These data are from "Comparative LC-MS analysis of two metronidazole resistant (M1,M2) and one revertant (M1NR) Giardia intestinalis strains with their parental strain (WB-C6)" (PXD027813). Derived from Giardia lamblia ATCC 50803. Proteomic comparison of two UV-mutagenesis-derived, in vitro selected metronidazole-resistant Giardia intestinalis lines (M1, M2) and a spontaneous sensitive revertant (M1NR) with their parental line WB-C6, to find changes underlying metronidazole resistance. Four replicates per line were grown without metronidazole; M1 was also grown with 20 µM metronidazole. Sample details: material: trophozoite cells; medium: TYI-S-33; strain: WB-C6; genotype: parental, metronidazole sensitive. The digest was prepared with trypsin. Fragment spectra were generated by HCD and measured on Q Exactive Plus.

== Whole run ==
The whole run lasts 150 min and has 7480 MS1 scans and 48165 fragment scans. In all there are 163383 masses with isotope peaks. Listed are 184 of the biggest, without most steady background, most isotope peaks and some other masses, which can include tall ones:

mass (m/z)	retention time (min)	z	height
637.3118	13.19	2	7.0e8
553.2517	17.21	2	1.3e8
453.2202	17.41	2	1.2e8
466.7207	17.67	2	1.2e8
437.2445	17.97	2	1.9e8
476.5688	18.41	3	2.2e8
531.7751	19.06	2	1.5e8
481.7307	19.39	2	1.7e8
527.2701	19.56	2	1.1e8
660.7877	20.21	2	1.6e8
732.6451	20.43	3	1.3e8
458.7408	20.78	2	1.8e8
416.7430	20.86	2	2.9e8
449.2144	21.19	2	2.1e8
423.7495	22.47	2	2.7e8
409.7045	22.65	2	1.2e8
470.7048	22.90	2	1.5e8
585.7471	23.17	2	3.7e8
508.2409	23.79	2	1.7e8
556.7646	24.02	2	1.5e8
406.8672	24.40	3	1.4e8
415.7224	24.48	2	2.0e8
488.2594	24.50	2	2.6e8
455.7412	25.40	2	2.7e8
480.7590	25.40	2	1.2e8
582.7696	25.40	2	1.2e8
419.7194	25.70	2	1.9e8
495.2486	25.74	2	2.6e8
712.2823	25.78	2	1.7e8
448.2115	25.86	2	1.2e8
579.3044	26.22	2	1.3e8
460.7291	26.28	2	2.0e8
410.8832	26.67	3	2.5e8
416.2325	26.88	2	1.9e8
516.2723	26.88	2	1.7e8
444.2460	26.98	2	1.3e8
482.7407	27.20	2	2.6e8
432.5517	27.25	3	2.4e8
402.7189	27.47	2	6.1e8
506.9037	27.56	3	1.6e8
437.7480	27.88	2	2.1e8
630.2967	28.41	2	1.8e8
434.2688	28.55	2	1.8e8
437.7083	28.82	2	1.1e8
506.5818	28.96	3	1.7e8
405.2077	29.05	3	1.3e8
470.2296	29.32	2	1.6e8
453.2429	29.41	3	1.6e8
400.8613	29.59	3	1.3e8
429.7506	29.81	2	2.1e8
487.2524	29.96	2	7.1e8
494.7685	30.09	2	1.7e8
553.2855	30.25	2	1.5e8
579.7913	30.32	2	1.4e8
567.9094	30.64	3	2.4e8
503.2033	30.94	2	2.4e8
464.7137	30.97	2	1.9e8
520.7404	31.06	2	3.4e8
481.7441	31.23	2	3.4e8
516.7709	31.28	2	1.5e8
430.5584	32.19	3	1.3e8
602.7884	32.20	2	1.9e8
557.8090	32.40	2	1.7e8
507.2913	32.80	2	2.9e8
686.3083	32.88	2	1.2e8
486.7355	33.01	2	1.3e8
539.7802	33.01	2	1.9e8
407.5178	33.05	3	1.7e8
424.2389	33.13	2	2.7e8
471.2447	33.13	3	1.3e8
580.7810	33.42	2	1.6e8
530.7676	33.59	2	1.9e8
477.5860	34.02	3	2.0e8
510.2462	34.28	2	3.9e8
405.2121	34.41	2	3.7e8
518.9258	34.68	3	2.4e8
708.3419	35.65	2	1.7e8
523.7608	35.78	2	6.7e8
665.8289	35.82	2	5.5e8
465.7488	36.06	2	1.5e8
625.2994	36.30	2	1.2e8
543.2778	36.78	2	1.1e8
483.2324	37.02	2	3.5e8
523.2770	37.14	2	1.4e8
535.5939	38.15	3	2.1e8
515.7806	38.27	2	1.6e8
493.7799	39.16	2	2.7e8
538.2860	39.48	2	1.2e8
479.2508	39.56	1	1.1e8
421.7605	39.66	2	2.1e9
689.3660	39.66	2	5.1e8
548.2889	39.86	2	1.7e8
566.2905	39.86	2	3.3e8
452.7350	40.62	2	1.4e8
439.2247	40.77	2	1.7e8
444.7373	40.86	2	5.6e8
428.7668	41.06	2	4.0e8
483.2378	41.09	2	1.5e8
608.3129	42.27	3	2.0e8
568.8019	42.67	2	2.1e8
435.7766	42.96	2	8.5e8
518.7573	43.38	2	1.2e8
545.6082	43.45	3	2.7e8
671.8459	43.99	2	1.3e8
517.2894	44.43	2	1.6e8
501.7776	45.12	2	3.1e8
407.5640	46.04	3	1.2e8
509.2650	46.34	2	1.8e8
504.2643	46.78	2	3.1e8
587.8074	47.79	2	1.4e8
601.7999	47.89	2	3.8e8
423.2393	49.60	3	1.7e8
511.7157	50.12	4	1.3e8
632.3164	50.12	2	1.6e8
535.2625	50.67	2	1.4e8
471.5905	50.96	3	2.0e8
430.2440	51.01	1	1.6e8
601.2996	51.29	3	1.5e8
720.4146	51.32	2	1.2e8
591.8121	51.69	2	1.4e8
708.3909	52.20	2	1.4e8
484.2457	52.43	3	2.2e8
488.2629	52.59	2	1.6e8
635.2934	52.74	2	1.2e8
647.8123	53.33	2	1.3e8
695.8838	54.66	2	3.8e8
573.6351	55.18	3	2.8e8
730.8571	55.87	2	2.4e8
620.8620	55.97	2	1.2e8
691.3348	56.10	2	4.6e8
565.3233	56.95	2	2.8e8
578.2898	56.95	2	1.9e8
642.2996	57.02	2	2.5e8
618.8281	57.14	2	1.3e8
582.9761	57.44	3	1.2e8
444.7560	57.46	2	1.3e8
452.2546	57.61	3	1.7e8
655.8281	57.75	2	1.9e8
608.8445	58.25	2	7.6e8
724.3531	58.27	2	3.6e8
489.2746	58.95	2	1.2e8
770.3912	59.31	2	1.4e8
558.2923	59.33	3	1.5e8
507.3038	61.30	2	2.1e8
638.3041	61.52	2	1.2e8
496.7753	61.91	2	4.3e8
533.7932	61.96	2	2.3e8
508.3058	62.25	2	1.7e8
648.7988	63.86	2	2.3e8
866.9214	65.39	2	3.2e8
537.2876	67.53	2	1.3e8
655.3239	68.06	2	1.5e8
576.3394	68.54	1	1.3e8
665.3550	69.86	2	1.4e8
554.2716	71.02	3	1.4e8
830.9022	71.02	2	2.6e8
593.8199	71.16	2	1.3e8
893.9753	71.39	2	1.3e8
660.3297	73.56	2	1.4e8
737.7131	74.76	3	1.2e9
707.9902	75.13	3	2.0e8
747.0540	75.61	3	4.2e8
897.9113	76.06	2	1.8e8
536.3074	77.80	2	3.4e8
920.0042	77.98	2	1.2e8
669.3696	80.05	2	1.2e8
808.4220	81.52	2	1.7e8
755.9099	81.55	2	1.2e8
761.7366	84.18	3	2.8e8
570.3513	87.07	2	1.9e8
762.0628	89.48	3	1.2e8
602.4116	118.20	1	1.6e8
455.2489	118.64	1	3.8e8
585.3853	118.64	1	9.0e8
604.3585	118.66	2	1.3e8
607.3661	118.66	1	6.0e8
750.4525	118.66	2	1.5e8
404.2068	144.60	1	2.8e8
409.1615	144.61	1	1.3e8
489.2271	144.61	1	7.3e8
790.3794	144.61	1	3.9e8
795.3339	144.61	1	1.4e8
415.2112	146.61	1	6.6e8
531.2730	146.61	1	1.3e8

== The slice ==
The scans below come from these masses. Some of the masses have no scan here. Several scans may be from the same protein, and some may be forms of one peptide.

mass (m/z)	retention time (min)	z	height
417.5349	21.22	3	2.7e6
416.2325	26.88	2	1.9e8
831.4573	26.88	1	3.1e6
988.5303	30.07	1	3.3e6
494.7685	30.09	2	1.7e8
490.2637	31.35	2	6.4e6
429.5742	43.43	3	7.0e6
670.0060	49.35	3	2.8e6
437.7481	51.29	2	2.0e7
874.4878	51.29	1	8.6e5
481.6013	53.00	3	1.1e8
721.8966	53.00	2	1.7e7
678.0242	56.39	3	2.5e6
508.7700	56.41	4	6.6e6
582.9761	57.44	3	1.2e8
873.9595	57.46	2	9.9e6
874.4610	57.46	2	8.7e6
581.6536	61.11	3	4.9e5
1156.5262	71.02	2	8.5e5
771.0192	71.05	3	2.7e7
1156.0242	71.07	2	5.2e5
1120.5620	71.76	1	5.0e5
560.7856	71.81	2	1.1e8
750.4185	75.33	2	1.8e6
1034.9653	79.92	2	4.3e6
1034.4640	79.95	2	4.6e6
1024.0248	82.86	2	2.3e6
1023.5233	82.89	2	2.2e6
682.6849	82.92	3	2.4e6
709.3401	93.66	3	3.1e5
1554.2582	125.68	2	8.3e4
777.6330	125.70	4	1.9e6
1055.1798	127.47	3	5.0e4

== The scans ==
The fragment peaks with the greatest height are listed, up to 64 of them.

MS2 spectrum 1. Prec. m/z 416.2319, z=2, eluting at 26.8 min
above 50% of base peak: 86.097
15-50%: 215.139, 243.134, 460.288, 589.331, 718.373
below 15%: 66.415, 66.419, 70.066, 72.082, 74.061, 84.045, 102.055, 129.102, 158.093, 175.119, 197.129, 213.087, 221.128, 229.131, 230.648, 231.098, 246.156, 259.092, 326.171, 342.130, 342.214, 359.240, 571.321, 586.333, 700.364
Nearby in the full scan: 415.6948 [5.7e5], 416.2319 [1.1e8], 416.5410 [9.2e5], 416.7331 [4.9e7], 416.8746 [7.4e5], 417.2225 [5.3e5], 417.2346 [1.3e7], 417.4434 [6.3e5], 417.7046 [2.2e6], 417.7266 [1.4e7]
Matched peaks: 74.061 immonium T | 84.045 immonium E-18 | 86.097 immonium L/I | 102.055 immonium E | 158.093 y1-17 | 175.119 y1 | 213.087 internal-ET-18 | 215.139 a2 | 229.131 y2-17 | 230.648 y4^2 | 231.098 internal-ET | 243.134 b2 | 246.156 y2 | 259.092 internal-EE | 342.214 y3-17 | 359.240 y3 | 460.288 y4 | 571.321 y5-18 | 589.331 y5 | 700.364 y6-18 | 718.373 y6
Possible peptides: {"LEETLAR": "secure, 99%"}

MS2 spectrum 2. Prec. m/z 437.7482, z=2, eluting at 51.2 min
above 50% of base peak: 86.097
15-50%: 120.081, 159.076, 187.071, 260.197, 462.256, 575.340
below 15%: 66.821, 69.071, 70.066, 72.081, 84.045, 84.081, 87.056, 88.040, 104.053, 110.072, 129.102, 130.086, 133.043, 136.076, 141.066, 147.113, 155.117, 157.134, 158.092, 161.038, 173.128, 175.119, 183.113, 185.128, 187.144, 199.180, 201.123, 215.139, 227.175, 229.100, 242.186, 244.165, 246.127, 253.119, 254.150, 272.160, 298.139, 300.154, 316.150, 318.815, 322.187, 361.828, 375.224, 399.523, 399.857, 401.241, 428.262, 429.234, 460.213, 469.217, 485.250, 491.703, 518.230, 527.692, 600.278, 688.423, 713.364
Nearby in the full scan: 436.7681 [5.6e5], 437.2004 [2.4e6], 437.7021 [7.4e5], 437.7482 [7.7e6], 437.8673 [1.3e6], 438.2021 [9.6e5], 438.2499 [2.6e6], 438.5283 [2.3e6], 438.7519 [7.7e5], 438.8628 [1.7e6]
Matched peaks: 84.081 immonium K-17 | 86.097 immonium L/I | 88.040 a1 | 129.102 y1-18 | 130.086 y1-17 | 147.113 y1 | 157.134 internal-AI-28 | 159.076 a2 | 173.128 internal-IS-28 | 183.113 internal-IS-18 | 185.128 internal-AI | 187.071 b2 | 199.180 internal-II-28 | 201.123 internal-IS | 227.175 internal-II | 242.186 y2-18 | 260.197 y2 | 272.160 a3 | 298.139 internal-ISD-18 | 300.154 b3 | 316.150 internal-ISD | 375.224 y3 | 429.234 parent-17^2 | 462.256 y4 | 575.340 y5 | 688.423 y6
Possible peptides: {"DAIISDLK": "secure, 99%"}

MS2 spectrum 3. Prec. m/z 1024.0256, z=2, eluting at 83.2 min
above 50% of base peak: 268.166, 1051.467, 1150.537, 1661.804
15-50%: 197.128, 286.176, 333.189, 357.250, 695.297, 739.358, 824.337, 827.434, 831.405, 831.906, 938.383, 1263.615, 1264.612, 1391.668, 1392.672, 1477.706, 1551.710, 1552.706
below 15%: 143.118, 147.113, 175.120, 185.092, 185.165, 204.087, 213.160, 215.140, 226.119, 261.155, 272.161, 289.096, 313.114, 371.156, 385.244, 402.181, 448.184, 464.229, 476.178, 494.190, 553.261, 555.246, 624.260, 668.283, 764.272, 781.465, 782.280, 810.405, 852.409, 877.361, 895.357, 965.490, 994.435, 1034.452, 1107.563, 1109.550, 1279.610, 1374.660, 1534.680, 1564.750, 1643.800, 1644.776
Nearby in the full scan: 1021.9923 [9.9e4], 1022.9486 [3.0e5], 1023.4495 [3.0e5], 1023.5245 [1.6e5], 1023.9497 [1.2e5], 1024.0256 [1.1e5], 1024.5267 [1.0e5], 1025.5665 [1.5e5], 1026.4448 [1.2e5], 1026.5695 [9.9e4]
Matched peaks: 147.113 y1 | 197.128 b2-18 | 215.140 b2 | 261.155 y2 | 268.166 b3-18 | 272.161 internal-TAV | 286.176 b3 | 357.250 a4 | 371.156 internal-PTGD | 385.244 b4 | 553.261 y4 | 668.283 y5 | 739.358 y14^2 | 831.405 y16^2 | 831.906 y16^2 13C | 852.409 y7 | 965.490 y8 | 1107.563 y10 | 1279.610 y12 | 1477.706 y14 | 1564.750 y15 | 1643.800 y16-18 | 1644.776 y16-17 | 1661.804 y16
Possible peptides: {"LTAVPSPTGDAALLADYENK with an M+1 precursor": "secure, 99%"}

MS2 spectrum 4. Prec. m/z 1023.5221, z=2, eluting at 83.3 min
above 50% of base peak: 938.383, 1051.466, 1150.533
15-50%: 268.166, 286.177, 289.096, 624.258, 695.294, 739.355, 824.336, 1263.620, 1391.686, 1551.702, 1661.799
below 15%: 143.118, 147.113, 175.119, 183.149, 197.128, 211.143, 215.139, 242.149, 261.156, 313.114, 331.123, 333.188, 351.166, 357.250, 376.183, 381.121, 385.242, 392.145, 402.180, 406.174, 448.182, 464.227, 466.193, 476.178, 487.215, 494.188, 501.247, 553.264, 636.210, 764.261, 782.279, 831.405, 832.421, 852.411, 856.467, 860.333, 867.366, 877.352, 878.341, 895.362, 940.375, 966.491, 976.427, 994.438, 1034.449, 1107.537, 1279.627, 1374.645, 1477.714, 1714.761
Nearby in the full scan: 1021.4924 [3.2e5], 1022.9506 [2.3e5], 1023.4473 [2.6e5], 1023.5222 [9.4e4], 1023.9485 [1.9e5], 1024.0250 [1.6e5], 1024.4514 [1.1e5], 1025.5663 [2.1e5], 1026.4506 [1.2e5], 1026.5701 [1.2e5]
Matched peaks: 147.113 y1 | 197.128 b2-18 | 215.139 b2 | 261.156 y2 | 268.166 b3-18 | 286.177 b3 | 357.250 a4 | 385.242 b4 | 553.264 y4 | 739.355 y14^2 | 831.405 y16^2 | 852.411 y7 | 1279.627 y12 | 1477.714 y14 | 1661.799 y16
Possible peptides: {"LTAVPSPTGDAALLADYENK": "probable, 90%"}

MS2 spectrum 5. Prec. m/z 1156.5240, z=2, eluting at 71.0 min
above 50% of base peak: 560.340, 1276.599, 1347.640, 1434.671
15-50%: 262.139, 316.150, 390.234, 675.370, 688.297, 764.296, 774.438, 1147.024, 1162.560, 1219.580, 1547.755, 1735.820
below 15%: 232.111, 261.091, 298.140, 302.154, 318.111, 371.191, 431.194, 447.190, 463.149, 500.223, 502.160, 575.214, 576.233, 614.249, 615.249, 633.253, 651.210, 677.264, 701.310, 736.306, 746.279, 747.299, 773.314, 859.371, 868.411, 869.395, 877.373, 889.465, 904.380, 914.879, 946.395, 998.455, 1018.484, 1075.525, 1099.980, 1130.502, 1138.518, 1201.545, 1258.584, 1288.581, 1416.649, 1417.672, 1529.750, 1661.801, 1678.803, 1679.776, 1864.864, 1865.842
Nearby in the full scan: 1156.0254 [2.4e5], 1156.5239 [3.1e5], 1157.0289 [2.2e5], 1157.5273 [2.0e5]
Matched peaks: 261.091 internal-ME | 262.139 y2 | 298.140 b3-18 | 302.154 internal-GML | 316.150 b3 | 318.111 internal-MEG | 390.234 y3 | 431.194 internal-EGML | 447.190 b4 | 463.149 internal-SDME | 560.340 y5 | 576.233 b5 | 615.249 b6-18 | 633.253 b6 | 675.370 y6 | 746.279 b7-18 | 764.296 b7 | 774.438 y7 | 859.371 b8-18 | 868.411 y18^2 | 877.373 b8 | 889.465 y8 | 946.395 b9-18 | 998.455 y20^2 | 1075.525 y10 | 1147.024 parent-18^2 | 1162.560 y11 | 1219.580 y12 | 1258.584 y13-18 | 1276.599 y13 | 1347.640 y14 | 1416.649 y15-18 | 1434.671 y15 | 1529.750 y16-18 | 1547.755 y16 | 1678.803 y17 | 1735.820 y18 | 1864.864 y19
Possible peptides: {"LSDMEGMLSAGGSGEDVDGLKDK with an M+1 precursor": "secure, 99%"}

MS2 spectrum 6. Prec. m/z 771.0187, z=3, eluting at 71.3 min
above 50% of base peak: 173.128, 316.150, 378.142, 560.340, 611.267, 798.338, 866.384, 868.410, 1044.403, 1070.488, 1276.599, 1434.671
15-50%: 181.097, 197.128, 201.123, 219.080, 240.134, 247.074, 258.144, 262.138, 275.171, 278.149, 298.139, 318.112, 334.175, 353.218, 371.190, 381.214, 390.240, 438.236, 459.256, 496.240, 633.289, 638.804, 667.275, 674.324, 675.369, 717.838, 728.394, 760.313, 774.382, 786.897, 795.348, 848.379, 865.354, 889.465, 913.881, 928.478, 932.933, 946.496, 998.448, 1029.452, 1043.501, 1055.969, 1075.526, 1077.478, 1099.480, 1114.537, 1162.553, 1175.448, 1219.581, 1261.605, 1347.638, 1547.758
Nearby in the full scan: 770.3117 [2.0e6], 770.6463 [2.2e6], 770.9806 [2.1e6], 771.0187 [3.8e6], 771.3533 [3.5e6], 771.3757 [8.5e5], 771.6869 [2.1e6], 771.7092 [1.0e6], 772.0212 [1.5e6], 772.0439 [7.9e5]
Matched peaks: 173.128 a2 | 201.123 b2 | 219.080 internal-DM-28 | 247.074 internal-DM | 262.138 y2 | 298.139 b3-18 | 316.150 b3 | 318.112 internal-MEG | 390.240 y3 | 560.340 y5 | 638.804 y13^2 | 674.324 y14^2 | 675.369 y6 | 717.838 y15^2 | 774.382 y16^2 | 868.410 y18^2 | 889.465 y8 | 932.933 y19^2 | 998.448 y20^2 | 1055.969 y21^2 | 1075.526 y10 | 1099.480 y22^2 | 1162.553 y11 | 1219.581 y12 | 1276.599 y13 | 1347.638 y14 | 1434.671 y15 | 1547.758 y16
Possible peptides: {"LSDMEGMLSAGGSGEDVDGLKDK": "secure, 99%"}

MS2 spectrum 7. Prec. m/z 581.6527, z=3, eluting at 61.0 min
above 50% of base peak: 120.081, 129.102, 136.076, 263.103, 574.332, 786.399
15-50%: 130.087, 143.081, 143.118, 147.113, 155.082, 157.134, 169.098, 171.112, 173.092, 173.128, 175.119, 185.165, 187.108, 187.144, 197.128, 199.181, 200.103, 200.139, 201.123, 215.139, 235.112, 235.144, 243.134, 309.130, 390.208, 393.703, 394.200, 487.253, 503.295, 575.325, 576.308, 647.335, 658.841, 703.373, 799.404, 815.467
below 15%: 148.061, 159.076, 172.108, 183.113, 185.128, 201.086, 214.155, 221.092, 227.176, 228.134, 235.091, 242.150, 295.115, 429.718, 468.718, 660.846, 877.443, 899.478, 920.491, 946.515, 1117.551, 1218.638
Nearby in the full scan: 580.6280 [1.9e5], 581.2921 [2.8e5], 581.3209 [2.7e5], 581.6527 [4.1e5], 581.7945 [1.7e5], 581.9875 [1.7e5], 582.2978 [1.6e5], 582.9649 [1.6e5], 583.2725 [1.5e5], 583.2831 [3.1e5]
Matched peaks: 172.108 a2 | 175.119 y1 | 200.103 b2 | 390.208 y3 | 503.295 y4 | 574.332 y5 | 576.308 b11-17^2 | 658.841 y12^2 | 703.373 y6 | 1117.551 y10
Possible peptides: {"QALLAKDGELEALQSR with an M+1 precursor": "secure, 99%"}

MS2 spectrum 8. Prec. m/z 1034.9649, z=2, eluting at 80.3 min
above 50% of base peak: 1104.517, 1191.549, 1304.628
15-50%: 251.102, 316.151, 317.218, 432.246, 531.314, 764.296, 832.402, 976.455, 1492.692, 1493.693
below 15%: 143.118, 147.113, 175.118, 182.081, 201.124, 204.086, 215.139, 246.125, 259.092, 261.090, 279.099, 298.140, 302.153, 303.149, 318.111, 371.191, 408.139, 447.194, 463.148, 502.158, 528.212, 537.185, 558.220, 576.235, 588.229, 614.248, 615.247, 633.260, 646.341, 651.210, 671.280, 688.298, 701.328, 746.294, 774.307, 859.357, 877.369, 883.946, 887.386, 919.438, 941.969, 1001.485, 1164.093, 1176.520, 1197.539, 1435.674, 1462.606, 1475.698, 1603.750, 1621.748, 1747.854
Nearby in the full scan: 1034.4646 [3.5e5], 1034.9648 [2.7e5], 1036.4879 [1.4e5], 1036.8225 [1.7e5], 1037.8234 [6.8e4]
Matched peaks: 147.113 y1 | 201.124 b2 | 261.090 internal-ME | 298.140 b3-18 | 302.153 internal-GML | 316.151 b3 | 317.218 y3 | 318.111 internal-MEG | 432.246 y4 | 447.194 b4 | 463.148 internal-SDME | 531.314 y5 | 558.220 b5-18 | 576.235 b5 | 615.247 b6-18 | 633.260 b6 | 646.341 y6 | 746.294 b7-18 | 764.296 b7 | 832.402 y8 | 859.357 b8-18 | 877.369 b8 | 919.438 y9 | 976.455 y10 | 1104.517 y12 | 1191.549 y13 | 1304.628 y14 | 1435.674 y15 | 1492.692 y16 | 1493.693 y16 13C | 1603.750 y17-18 | 1621.748 y17
Possible peptides: {"LSDMEGMLSAGGSGEDVDGLK with an M+1 precursor": "secure, 99%"}

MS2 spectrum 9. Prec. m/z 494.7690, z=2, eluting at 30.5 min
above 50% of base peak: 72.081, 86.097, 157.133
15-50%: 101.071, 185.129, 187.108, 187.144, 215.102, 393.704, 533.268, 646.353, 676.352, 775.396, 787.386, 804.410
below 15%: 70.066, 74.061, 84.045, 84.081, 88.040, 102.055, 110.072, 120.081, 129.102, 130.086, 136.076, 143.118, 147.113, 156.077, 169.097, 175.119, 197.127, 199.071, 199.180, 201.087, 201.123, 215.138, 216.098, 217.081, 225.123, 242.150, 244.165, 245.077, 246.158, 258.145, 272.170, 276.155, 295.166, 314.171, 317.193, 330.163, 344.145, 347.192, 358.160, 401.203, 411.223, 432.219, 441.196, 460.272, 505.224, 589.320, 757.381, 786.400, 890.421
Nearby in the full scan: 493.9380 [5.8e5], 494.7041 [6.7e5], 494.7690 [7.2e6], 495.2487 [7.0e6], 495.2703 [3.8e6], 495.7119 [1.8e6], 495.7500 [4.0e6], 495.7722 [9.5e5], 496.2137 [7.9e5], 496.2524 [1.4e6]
Matched peaks: 84.045 immonium E-18 | 84.081 immonium K-17 | 86.097 immonium L/I | 101.071 immonium Q | 102.055 immonium E | 129.102 y1-18 | 130.086 y1-17 | 147.113 y1 | 157.133 a2 | 185.129 b2 | 199.071 internal-SE-18 | 201.087 internal-AE | 216.098 internal-QS | 217.081 internal-SE | 242.150 internal-LQ | 258.145 y2-18 | 276.155 y2 | 295.166 y5^2 | 314.171 internal-ELA | 330.163 y3-17 | 347.192 y3 | 393.704 y7-18^2 | 401.203 internal-SELA | 460.272 y4 | 589.320 y5 | 676.352 y6 | 786.400 y7-18 | 787.386 y7-17 | 804.410 y7
Possible peptides: {"ALQSELAEK": "secure, 99%"}
Likely also present: VDELTDAAR [z=2] - 175.119 y1 | 215.102 b2 | 246.158 y2 | 317.193 y3 | 344.145 b3 | 432.219 y4 | 533.268 y5 | 646.353 y6 | 775.396 y7 | 890.421 y8

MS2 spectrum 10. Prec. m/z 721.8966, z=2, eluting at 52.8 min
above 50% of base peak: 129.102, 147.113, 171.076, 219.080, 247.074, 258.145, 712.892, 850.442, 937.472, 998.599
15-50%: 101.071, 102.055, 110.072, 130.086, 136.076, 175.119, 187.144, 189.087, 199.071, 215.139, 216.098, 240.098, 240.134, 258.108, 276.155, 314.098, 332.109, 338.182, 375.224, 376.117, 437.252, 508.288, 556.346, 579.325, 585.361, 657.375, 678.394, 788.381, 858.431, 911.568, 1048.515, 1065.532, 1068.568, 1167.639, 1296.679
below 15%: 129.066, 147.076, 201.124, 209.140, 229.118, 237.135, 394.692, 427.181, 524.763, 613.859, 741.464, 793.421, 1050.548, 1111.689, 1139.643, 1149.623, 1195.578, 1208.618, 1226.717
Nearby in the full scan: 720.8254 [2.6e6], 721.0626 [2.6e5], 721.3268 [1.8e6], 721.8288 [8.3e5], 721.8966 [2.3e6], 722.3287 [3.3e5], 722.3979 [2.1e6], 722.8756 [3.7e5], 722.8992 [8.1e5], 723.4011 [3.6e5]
Matched peaks: 102.055 a1 | 129.102 y1-18 | 130.086 y1-17 | 147.113 y1 | 189.087 a2 | 199.071 b2-18 | 201.124 internal-LS | 229.118 internal-DL | 258.145 y2-18 | 276.155 y2 | 314.098 b3-18 | 332.109 b3 | 375.224 y3 | 427.181 b4-18 | 556.346 y10^2 | 585.361 y5 | 613.859 y11^2 | 657.375 y12^2 | 712.892 parent-18^2 | 741.464 y6 | 858.431 b8 | 911.568 y8 | 937.472 b9-18 | 998.599 y9 | 1068.568 b10 | 1111.689 y10 | 1139.643 a11 | 1149.623 b11-18 | 1167.639 b11 | 1226.717 y11 | 1296.679 b12
Possible peptides: {"ESDLSGLRPIVEK": "secure, 99%"}

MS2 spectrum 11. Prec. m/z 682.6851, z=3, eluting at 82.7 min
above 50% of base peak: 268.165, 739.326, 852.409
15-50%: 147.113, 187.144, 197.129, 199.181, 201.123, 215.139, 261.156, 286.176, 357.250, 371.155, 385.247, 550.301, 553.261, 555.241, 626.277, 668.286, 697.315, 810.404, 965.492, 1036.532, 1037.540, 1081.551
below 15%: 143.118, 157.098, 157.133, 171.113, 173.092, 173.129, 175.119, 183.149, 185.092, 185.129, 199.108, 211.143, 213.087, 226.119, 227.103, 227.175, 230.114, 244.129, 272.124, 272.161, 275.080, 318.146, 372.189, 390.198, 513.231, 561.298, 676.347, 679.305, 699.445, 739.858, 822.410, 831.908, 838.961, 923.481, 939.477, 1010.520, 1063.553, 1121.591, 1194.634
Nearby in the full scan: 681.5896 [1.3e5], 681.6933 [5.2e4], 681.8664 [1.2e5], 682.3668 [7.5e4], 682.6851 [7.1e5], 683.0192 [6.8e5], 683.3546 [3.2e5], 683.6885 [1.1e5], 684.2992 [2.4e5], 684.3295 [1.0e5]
Same neutral mass as scan 4, in a different charge state. Shared peaks include that scan's b2, b3, b4, y1, y2, y4 and y7.
Matched peaks: 143.118 internal-AV-28 | 147.113 y1 | 157.098 internal-PS-28 | 157.133 internal-AL-28 | 171.113 internal-AV | 173.092 internal-TA | 185.092 internal-PS | 185.129 internal-AL | 187.144 a2 | 197.129 b2-18 | 199.108 internal-PT | 199.181 internal-LL-28 | 215.139 b2 | 227.175 internal-LL | 244.129 y2-17 | 261.156 y2 | 268.165 b3-18 | 272.161 internal-TAV | 286.176 b3 | 357.250 a4 | 371.155 internal-PTGD | 372.189 y3-18 | 385.247 b4 | 390.198 y3 | 513.231 internal-PTGDAA | 553.261 y4 | 555.241 internal-PSPTGD | 668.286 y5 | 739.326 y6 | 852.409 y7 | 939.477 b10 | 965.492 y8 | 1010.520 b11 | 1036.532 y9 | 1037.540 y9 13C | 1081.551 b12 | 1194.634 b13
Possible peptides: {"LTAVPSPTGDAALLADYENK": "secure, 99%"}

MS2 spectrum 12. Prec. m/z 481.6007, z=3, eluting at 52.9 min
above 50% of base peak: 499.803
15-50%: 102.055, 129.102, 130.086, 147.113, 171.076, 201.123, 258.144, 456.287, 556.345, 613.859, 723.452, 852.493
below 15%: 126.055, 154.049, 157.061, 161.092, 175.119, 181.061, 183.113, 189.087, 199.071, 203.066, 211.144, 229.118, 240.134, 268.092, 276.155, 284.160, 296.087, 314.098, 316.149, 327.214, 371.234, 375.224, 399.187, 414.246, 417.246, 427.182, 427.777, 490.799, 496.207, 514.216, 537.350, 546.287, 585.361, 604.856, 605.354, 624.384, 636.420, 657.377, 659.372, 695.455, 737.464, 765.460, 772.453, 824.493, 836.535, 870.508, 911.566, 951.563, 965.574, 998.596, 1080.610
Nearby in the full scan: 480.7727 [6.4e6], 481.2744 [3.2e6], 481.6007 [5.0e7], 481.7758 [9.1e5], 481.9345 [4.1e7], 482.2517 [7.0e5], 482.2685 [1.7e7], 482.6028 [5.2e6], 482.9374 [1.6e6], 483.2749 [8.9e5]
Same neutral mass as scan 10, at another charge and at about the same time. Recurring here: scan 10's y2, y3, y5, y8, y9, y10^2, y11^2 and y12^2.
Matched peaks: 102.055 a1 | 129.102 y1-18 | 130.086 y1-17 | 147.113 y1 | 183.113 internal-LS-18 | 189.087 a2 | 199.071 b2-18 | 201.123 internal-LS | 203.066 internal-SD | 211.144 internal-PI | 229.118 internal-DL | 258.144 y2-18 | 276.155 y2 | 314.098 b3-18 | 316.149 internal-SDL | 327.214 internal-GLR | 371.234 y6^2 | 375.224 y3 | 414.246 internal-SGLR | 427.182 b4-18 | 427.777 y7^2 | 456.287 y8^2 | 490.799 y9-18^2 | 499.803 y9^2 | 514.216 b5-18 | 556.345 y10^2 | 585.361 y5 | 604.856 y11-18^2 | 605.354 y11-18^2 13C | 613.859 y11^2 | 657.377 y12^2 | 723.452 y6-18 | 836.535 y7-18 | 911.566 y8 | 998.596 y9
Possible peptides: {"ESDLSGLRPIVEK": "secure, 99%"}

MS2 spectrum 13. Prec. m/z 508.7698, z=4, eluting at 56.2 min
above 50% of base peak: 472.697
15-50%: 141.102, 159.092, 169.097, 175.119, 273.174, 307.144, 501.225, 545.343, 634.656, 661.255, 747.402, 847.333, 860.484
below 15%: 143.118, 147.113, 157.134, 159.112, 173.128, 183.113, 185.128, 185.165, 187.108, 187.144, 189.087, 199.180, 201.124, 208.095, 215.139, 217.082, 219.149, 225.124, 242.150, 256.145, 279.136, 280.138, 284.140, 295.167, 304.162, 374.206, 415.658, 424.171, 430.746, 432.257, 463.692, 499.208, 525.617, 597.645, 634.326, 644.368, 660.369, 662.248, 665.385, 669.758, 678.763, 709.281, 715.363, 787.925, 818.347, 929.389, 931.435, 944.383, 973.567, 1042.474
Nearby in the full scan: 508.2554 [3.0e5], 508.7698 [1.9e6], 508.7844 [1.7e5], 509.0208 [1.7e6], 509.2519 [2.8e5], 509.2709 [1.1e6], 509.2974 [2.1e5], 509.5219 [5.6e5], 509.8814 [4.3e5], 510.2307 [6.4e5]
Matched peaks: 175.119 y1 | 225.124 b2-17 | 242.150 b2 | 273.174 y4^2 | 304.162 y2 | 374.206 y6^2 | 430.746 y7^2 | 432.257 y3 | 525.617 y14^3 | 545.343 y4 | 597.645 y16^3 | 634.326 b12-18^2 | 644.368 y11^2 | 660.369 y5 | 747.402 y6 | 787.925 y14^2 | 860.484 y7 | 973.567 y8 | 1042.474 b10-17
Possible peptides: {"LQSETADKDAIISDLKER": "secure, 99%"}

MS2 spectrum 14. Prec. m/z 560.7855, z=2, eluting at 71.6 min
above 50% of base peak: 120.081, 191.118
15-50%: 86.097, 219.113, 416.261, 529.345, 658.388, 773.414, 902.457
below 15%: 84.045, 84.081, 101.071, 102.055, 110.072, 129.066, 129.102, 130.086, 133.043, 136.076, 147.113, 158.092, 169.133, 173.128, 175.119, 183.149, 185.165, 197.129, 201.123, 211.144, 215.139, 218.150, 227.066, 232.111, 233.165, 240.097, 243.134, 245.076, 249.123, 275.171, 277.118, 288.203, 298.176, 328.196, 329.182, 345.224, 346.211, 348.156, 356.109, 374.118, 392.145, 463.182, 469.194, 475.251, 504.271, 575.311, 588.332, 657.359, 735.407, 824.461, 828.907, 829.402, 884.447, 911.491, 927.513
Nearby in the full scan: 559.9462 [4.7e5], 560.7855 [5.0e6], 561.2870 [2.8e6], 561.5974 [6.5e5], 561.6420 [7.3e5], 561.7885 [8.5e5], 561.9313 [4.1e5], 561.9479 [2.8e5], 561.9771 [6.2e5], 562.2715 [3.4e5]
Matched peaks: 84.045 immonium E-18 | 86.097 immonium L/I | 101.071 internal-AG-28 | 102.055 immonium E | 120.081 immonium F | 129.066 internal-AG | 158.092 y1-17 | 175.119 y1 | 191.118 a2 | 215.139 internal-EL-28 | 219.113 b2 | 227.066 internal-ED-18 | 243.134 internal-EL | 245.076 internal-ED | 249.123 internal-FE-28 | 277.118 internal-FE | 288.203 y2 | 328.196 y3-17 | 345.224 y3 | 348.156 b3 | 356.109 internal-EDE-18 | 374.118 internal-EDE | 392.145 internal-FED | 416.261 y4 | 463.182 b4 | 529.345 y5 | 658.388 y6 | 773.414 y7 | 884.447 y8-18 | 902.457 y8
Possible peptides: {"AFEDELAGLR": "secure, 99%"}

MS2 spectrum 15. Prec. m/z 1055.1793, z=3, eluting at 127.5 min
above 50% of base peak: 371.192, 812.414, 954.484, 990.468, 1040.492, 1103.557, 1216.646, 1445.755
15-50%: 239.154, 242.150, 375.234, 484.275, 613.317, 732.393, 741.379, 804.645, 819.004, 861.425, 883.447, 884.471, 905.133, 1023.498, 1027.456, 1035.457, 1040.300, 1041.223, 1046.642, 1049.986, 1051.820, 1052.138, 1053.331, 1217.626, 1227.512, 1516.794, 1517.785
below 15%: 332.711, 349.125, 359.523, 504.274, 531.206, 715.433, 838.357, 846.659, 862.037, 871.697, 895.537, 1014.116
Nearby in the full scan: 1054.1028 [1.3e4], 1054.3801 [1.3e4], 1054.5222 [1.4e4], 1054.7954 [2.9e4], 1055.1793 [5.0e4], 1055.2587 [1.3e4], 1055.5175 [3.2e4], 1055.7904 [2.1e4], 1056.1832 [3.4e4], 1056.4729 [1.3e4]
Matched peaks: 242.150 b2 | 371.192 b3 | 375.234 y3 | 484.275 b4 | 504.274 y4 | 613.317 b5 | 732.393 y6 | 741.379 b6 | 812.414 b7 | 861.425 y7 | 883.447 b8 | 954.484 b9 | 990.468 y8 | 1023.498 b10-18 | 1103.557 y9 | 1216.646 y10 | 1445.755 y12 | 1516.794 y13 | 1517.785 y13 13C
Possible peptides: {"(cam)-IAELEQAAASQDEAYATQILEEEVESLR": "favoured, 75%"}

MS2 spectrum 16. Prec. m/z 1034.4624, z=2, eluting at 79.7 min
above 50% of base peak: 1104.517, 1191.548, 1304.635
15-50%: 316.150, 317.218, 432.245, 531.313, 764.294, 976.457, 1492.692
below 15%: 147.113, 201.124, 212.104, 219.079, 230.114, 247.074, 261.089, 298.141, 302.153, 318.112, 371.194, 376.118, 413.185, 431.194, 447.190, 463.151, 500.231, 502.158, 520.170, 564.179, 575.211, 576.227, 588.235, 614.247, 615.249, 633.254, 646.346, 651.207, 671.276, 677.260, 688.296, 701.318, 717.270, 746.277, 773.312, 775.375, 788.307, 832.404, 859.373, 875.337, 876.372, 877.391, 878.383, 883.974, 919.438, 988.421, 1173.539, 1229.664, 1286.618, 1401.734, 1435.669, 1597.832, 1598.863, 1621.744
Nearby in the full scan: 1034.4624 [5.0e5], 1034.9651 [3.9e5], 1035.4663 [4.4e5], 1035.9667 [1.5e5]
Compared with scan 6, this peptide measures about 243.12 Da lighter. The peaks in common include that scan's b2 and b3. Shifted by that mass: that scan's y3 to 147.113 (y1 here), y5 to 317.218 (y3 here), y6 to 432.245 (y4 here), y8 to 646.346 (y6 here), y10 to 832.404 (y8 here).
Matched peaks: 147.113 y1 | 201.124 b2 | 219.079 internal-DM-28 | 247.074 internal-DM | 261.089 internal-ME | 298.141 b3-18 | 302.153 internal-GML | 316.150 b3 | 317.218 y3 | 318.112 internal-MEG | 376.118 internal-DME | 431.194 internal-EGML | 432.245 y4 | 447.190 b4 | 463.151 internal-SDME | 531.313 y5 | 615.249 b6-18 | 633.254 b6 | 646.346 y6 | 764.294 b7 | 832.404 y8 | 859.373 b8-18 | 919.438 y9 | 976.457 y10 | 1104.517 y12 | 1173.539 y13-18 | 1191.548 y13 | 1286.618 y14-18 | 1304.635 y14 | 1435.669 y15 | 1492.692 y16 | 1621.744 y17
Possible peptides: {"LSDMEGMLSAGGSGEDVDGLK": "secure, 99%"}

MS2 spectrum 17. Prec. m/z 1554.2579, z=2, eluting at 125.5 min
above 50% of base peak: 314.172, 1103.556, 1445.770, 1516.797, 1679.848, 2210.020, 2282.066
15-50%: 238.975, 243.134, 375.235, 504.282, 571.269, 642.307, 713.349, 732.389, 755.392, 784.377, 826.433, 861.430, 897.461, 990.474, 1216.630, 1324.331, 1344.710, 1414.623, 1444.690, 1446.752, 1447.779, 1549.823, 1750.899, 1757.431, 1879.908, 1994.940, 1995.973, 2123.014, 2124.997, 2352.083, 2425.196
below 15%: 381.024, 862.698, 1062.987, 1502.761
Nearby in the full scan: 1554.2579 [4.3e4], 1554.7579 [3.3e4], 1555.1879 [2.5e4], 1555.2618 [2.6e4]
Matched peaks: 243.134 internal-EL | 314.172 b3 | 375.235 y3 | 504.282 y4 | 732.389 y6 | 755.392 b7 | 826.433 b8 | 861.430 y7 | 897.461 b9 | 990.474 y8 | 1103.556 y9 | 1216.630 y10 | 1344.710 y11 | 1445.770 y12 | 1516.797 y13 | 1679.848 y14 | 1750.899 y15 | 1879.908 y16 | 1994.940 y17 | 2123.014 y18 | 2210.020 y19 | 2352.083 y21
Possible peptides: {"IAELEQAAASQDEAYATQILEEEVESLR with an M+1 precursor": "secure, 99%"}

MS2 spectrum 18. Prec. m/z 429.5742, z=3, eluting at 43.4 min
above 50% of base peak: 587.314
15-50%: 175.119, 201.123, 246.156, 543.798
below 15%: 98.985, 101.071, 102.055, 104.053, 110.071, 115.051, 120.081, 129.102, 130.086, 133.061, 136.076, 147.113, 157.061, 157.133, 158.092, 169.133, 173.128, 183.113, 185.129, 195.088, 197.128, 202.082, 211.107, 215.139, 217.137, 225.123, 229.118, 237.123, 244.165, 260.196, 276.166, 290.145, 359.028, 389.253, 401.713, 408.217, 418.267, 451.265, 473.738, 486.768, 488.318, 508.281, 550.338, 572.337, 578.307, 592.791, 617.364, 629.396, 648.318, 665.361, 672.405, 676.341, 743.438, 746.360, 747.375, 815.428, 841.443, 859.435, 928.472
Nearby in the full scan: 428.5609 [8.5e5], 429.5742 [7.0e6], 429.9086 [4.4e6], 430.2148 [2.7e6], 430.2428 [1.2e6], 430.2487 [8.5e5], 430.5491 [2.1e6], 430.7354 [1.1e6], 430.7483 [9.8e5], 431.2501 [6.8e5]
Matched peaks: 102.055 immonium E | 157.133 internal-AL-28 | 158.092 y1-17 | 173.128 a2 | 175.119 y1 | 183.113 b2-18 | 185.129 internal-AL | 201.123 b2 | 244.165 a3 | 246.156 y2 | 508.281 y8^2 | 543.798 y9^2 | 578.307 y10-18^2 | 587.314 y10^2 | 746.360 y6
Possible peptides: {"ISALREELEAR": "secure, 99%"}

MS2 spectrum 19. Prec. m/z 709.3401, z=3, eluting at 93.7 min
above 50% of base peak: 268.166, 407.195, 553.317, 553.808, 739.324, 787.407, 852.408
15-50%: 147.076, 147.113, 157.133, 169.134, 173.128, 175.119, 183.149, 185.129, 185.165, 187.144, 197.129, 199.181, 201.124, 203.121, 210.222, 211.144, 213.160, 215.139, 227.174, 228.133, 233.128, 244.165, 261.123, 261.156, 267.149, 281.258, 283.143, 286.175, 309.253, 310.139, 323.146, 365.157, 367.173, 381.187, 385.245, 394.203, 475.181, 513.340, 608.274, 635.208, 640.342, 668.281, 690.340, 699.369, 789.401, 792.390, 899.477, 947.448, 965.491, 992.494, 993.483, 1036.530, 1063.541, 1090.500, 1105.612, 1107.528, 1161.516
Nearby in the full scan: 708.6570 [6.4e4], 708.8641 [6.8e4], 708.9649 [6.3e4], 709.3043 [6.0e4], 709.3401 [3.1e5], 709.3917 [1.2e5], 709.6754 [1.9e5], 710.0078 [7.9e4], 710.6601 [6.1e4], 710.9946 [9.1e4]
Against scan 11, this peptide measures about 79.96 Da heavier. Shared peaks include that scan's b3, b4, y1, y2, y6, y7, y8 and y9. Moved by the same mass: scan 11's b12 to 1161.516.
Matched peaks: 147.113 y1 | 187.144 a2 | 197.129 b2-18 | 215.139 b2 | 261.156 y2 | 268.166 b3-18 | 286.175 b3 | 385.245 b4 | 635.208 internal-PS(ph)PTGD | 739.324 y6 | 852.408 y7 | 965.491 y8 | 992.494 b11-98 | 1036.530 y9 | 1063.541 b12-98 | 1161.516 b12
Possible peptides: {"LTAVPS(ph)PTGDAALLADYENK": "favoured, 75%", "LTAVPSPT(ph)GDAALLADYENK": "outside chance, 15%"}
The peaks do not settle the modification site.

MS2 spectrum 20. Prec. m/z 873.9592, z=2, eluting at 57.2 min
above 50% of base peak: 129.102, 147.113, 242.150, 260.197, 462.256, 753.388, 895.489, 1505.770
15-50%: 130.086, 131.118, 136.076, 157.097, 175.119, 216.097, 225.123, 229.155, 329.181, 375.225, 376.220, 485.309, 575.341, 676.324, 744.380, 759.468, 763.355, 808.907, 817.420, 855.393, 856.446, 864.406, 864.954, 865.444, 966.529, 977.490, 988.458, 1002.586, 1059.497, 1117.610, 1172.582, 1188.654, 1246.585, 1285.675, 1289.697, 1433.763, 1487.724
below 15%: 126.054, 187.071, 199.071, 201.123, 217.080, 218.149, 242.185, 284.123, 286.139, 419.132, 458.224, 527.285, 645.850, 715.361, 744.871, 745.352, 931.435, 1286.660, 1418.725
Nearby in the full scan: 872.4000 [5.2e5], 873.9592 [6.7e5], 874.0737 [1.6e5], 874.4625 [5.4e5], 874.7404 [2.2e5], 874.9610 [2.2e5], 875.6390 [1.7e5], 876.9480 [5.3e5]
Relative to scan 13, the neutral mass is about 285.15 Da lighter. Shared peaks include scan 13's b2. Moved by the same mass: scan 13's y3 to 147.113 (y1 here), y4 to 260.197 (y2 here), y5 to 375.225 (y3 here), y6 to 462.256 (y4 here), y7 to 575.341 (y5 here).
Matched peaks: 129.102 y1-18 | 130.086 y1-17 | 147.113 y1 | 187.071 internal-AD | 199.071 internal-SE-18 | 201.123 internal-IS | 216.097 internal-QS | 217.080 internal-SE | 225.123 b2-17 | 242.150 b2 | 242.185 y2-18 | 260.197 y2 | 329.181 b3 | 375.225 y3 | 458.224 b4 | 462.256 y4 | 575.341 y5 | 744.871 y14-17^2 | 753.388 y14^2 | 759.468 y7 | 808.907 y15-17^2 | 817.420 y15^2 | 864.954 parent-18^2 | 865.444 parent-17^2 | 988.458 b9 | 1002.586 y9 | 1059.497 b10 | 1117.610 y10 | 1172.582 b11 | 1188.654 y11 | 1285.675 b12 | 1289.697 y12 | 1418.725 y13 | 1487.724 b14 | 1505.770 y14
Possible peptides: {"LQSETADKDAIISDLK": "secure, 99%"}

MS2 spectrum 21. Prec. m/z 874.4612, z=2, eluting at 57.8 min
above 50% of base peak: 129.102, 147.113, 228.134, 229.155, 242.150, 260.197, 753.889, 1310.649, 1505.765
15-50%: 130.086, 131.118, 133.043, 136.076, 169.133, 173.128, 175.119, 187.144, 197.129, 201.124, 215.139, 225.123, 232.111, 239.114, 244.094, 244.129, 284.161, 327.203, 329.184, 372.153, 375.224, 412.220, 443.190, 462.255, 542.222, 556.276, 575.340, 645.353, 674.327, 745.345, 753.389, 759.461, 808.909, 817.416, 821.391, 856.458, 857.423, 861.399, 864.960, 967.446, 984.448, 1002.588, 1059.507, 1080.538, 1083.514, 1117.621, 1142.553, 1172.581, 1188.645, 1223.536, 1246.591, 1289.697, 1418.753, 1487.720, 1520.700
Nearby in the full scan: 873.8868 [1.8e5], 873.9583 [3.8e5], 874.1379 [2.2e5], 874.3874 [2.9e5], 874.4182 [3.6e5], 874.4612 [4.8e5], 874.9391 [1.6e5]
Matched peaks: 129.102 y1-18 | 130.086 y1-17 | 147.113 y1 | 173.128 internal-IS-28 | 201.124 internal-IS | 225.123 b2-17 | 242.150 b2 | 244.129 internal-DK | 260.197 y2 | 329.184 b3 | 375.224 y3 | 462.255 y4 | 575.340 y5 | 645.353 y12^2 | 745.345 b7 | 753.389 y14^2 | 753.889 y14^2 13C | 759.461 y7 | 808.909 y15-17^2 | 817.416 y15^2 | 864.960 parent-18^2 | 1002.588 y9 | 1059.507 b10 | 1117.621 y10 | 1172.581 b11 | 1188.645 y11 | 1289.697 y12 | 1418.753 y13 | 1487.720 b14 | 1505.765 y14
Possible peptides: {"LQSETADKDAIISDLK with an M+1 precursor": "secure, 99%"}

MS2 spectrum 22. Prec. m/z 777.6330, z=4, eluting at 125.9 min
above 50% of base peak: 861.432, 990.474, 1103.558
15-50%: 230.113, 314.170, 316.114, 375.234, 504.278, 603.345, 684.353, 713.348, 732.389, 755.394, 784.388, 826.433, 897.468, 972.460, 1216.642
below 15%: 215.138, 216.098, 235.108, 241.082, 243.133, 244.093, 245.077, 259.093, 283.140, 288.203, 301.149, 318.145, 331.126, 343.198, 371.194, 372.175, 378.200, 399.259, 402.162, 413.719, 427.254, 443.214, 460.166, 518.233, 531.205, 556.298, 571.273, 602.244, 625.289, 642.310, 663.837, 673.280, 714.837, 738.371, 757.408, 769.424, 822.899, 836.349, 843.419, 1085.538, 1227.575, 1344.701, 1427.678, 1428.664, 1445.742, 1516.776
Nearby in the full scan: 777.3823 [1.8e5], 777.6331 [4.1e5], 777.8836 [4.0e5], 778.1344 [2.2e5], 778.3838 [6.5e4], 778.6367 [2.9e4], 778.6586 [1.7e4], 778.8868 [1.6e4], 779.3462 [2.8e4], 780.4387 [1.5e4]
Matched peaks: 215.138 internal-EL-28 | 216.098 internal-SQ | 230.113 internal-TQ | 235.108 internal-AY | 241.082 internal-EE-18 | 243.133 internal-EL | 244.093 internal-QD | 245.077 internal-DE | 259.093 internal-EE | 283.140 internal-ATQ-18 | 288.203 y2 | 301.149 internal-ATQ | 314.170 b3 | 316.114 internal-DEA | 331.126 internal-SQD | 343.198 internal-TQI | 371.194 internal-LEQ | 372.175 internal-ELE | 375.234 y3 | 399.259 a4 | 402.162 internal-ASQD | 427.254 b4 | 443.214 internal-AELE | 460.166 internal-SQDE | 504.278 y4 | 556.298 b5 | 603.345 y5 | 684.353 b6 | 732.389 y6 | 738.371 b7-17 | 755.394 b7 | 826.433 b8 | 843.419 y7-18 | 861.432 y7 | 897.468 b9 | 972.460 y8-18 | 990.474 y8 | 1085.538 y9-18 | 1103.558 y9 | 1216.642 y10 | 1227.575 b12 | 1344.701 y11 | 1427.678 b14 | 1445.742 y12 | 1516.776 y13
Possible peptides: {"IAELEQAAASQDEAYATQILEEEVESLR with an M+1 precursor": "secure, 99%"}

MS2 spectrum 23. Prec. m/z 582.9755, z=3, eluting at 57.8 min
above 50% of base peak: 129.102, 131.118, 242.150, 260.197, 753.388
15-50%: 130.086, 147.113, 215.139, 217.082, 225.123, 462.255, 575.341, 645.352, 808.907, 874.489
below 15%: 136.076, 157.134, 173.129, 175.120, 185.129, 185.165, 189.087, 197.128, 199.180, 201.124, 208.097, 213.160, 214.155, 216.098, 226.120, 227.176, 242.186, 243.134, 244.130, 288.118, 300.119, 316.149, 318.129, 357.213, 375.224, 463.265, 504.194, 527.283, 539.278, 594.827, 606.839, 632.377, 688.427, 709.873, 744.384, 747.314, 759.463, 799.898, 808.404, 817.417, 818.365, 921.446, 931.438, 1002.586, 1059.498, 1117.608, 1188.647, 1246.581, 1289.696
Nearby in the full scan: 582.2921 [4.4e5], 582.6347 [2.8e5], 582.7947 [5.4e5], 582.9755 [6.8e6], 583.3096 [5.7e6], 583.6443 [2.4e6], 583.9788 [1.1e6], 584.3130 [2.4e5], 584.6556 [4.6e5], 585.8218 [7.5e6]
Same neutral mass as scan 20, in a different charge state. Shared peaks include scan 20's y5, y7, y9, y10, y11, y12, y14^2 and y15^2.
Matched peaks: 129.102 y1-18 | 130.086 y1-17 | 147.113 y1 | 157.134 internal-AI-28 | 173.129 internal-IS-28 | 185.129 internal-AI | 189.087 internal-SE-28 | 199.180 internal-II-28 | 201.124 internal-IS | 214.155 a2 | 216.098 internal-QS | 217.082 internal-SE | 225.123 b2-17 | 227.176 internal-II | 242.150 b2 | 242.186 y2-18 | 244.130 internal-DK | 260.197 y2 | 288.118 internal-TAD | 300.119 internal-SET-18 | 316.149 internal-ISD | 318.129 internal-SET | 357.213 y3-18 | 375.224 y3 | 462.255 y4 | 575.341 y5 | 594.827 y11^2 | 645.352 y12^2 | 688.427 y6 | 709.873 y13^2 | 744.384 y14-18^2 | 753.388 y14^2 | 759.463 y7 | 808.907 y15-17^2 | 817.417 y15^2 | 874.489 y8 | 1002.586 y9 | 1059.498 b10 | 1117.608 y10 | 1188.647 y11 | 1289.696 y12
Possible peptides: {"LQSETADKDAIISDLK": "secure, 99%"}

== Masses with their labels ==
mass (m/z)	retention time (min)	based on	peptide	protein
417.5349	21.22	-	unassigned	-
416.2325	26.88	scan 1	LEETLAR	Axoneme-associated protein GASP-180 (A0A644EY22)
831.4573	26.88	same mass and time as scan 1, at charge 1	LEETLAR	Axoneme-associated protein GASP-180 (A0A644EY22)
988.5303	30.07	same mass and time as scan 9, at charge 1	ALQSELAEK	Axoneme-associated protein GASP-180 (A0A644EY22)
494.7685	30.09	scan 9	ALQSELAEK	Axoneme-associated protein GASP-180 (A0A644EY22)
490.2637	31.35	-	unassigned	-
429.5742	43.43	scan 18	ISALREELEAR	Axoneme-associated protein GASP-180 (A0A644EY22)
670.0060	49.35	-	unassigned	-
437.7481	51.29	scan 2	DAIISDLK	Axoneme-associated protein GASP-180 (A0A644EY22)
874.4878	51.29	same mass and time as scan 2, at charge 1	DAIISDLK	Axoneme-associated protein GASP-180 (A0A644EY22)
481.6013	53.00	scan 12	ESDLSGLRPIVEK	Axoneme-associated protein GASP-180 (A0A644EY22)
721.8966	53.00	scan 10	ESDLSGLRPIVEK	Axoneme-associated protein GASP-180 (A0A644EY22)
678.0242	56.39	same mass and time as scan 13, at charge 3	LQSETADKDAIISDLKER	Axoneme-associated protein GASP-180 (A0A644EY22)
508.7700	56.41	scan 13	LQSETADKDAIISDLKER	Axoneme-associated protein GASP-180 (A0A644EY22)
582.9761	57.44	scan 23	LQSETADKDAIISDLK	Axoneme-associated protein GASP-180 (A0A644EY22)
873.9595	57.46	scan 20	LQSETADKDAIISDLK	Axoneme-associated protein GASP-180 (A0A644EY22)
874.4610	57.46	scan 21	LQSETADKDAIISDLK with an M+1 precursor	Axoneme-associated protein GASP-180 (A0A644EY22)
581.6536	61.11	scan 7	QALLAKDGELEALQSR with an M+1 precursor	Axoneme-associated protein GASP-180 (A0A644EY22)
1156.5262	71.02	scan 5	LSDMEGMLSAGGSGEDVDGLKDK with an M+1 precursor	Axoneme-associated protein GASP-180 (A0A644EY22)
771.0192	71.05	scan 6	LSDMEGMLSAGGSGEDVDGLKDK	Axoneme-associated protein GASP-180 (A0A644EY22)
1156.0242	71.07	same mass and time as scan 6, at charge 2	LSDMEGMLSAGGSGEDVDGLKDK	Axoneme-associated protein GASP-180 (A0A644EY22)
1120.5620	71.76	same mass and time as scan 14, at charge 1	AFEDELAGLR	Axoneme-associated protein GASP-180 (A0A644EY22)
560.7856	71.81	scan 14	AFEDELAGLR	Axoneme-associated protein GASP-180 (A0A644EY22)
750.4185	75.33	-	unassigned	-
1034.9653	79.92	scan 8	LSDMEGMLSAGGSGEDVDGLK with an M+1 precursor	Axoneme-associated protein GASP-180 (A0A644EY22)
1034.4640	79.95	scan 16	LSDMEGMLSAGGSGEDVDGLK	Axoneme-associated protein GASP-180 (A0A644EY22)
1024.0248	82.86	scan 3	LTAVPSPTGDAALLADYENK with an M+1 precursor	Axoneme-associated protein GASP-180 (A0A644EY22)
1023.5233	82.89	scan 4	LTAVPSPTGDAALLADYENK	Axoneme-associated protein GASP-180 (A0A644EY22)
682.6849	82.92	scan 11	LTAVPSPTGDAALLADYENK	Axoneme-associated protein GASP-180 (A0A644EY22)
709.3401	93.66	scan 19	LTAVPS(ph)PTGDAALLADYENK (site uncertain)	Axoneme-associated protein GASP-180 (A0A644EY22)
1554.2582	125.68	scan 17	IAELEQAAASQDEAYATQILEEEVESLR with an M+1 precursor	Axoneme-associated protein GASP-180 (A0A644EY22)
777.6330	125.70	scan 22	IAELEQAAASQDEAYATQILEEEVESLR with an M+1 precursor	Axoneme-associated protein GASP-180 (A0A644EY22)
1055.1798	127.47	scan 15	(cam)-IAELEQAAASQDEAYATQILEEEVESLR (uncertain)	Axoneme-associated protein GASP-180 (A0A644EY22), if the peptide is right

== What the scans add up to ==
- Scans 1, 2, 3, 4, 5, 6, 7, 8, 9, 10, 11, 12, 13, 14, 16, 17, 18, 19, 20, 21, 22 and 23: 13 peptides of Axoneme-associated protein GASP-180 (GL50803_0061565, A0A644EY22). These scans cover residues 293-333, 336-344, 355-398, 401-410 and 420-470 of its 1627 residues. Scan 15 may belong here too.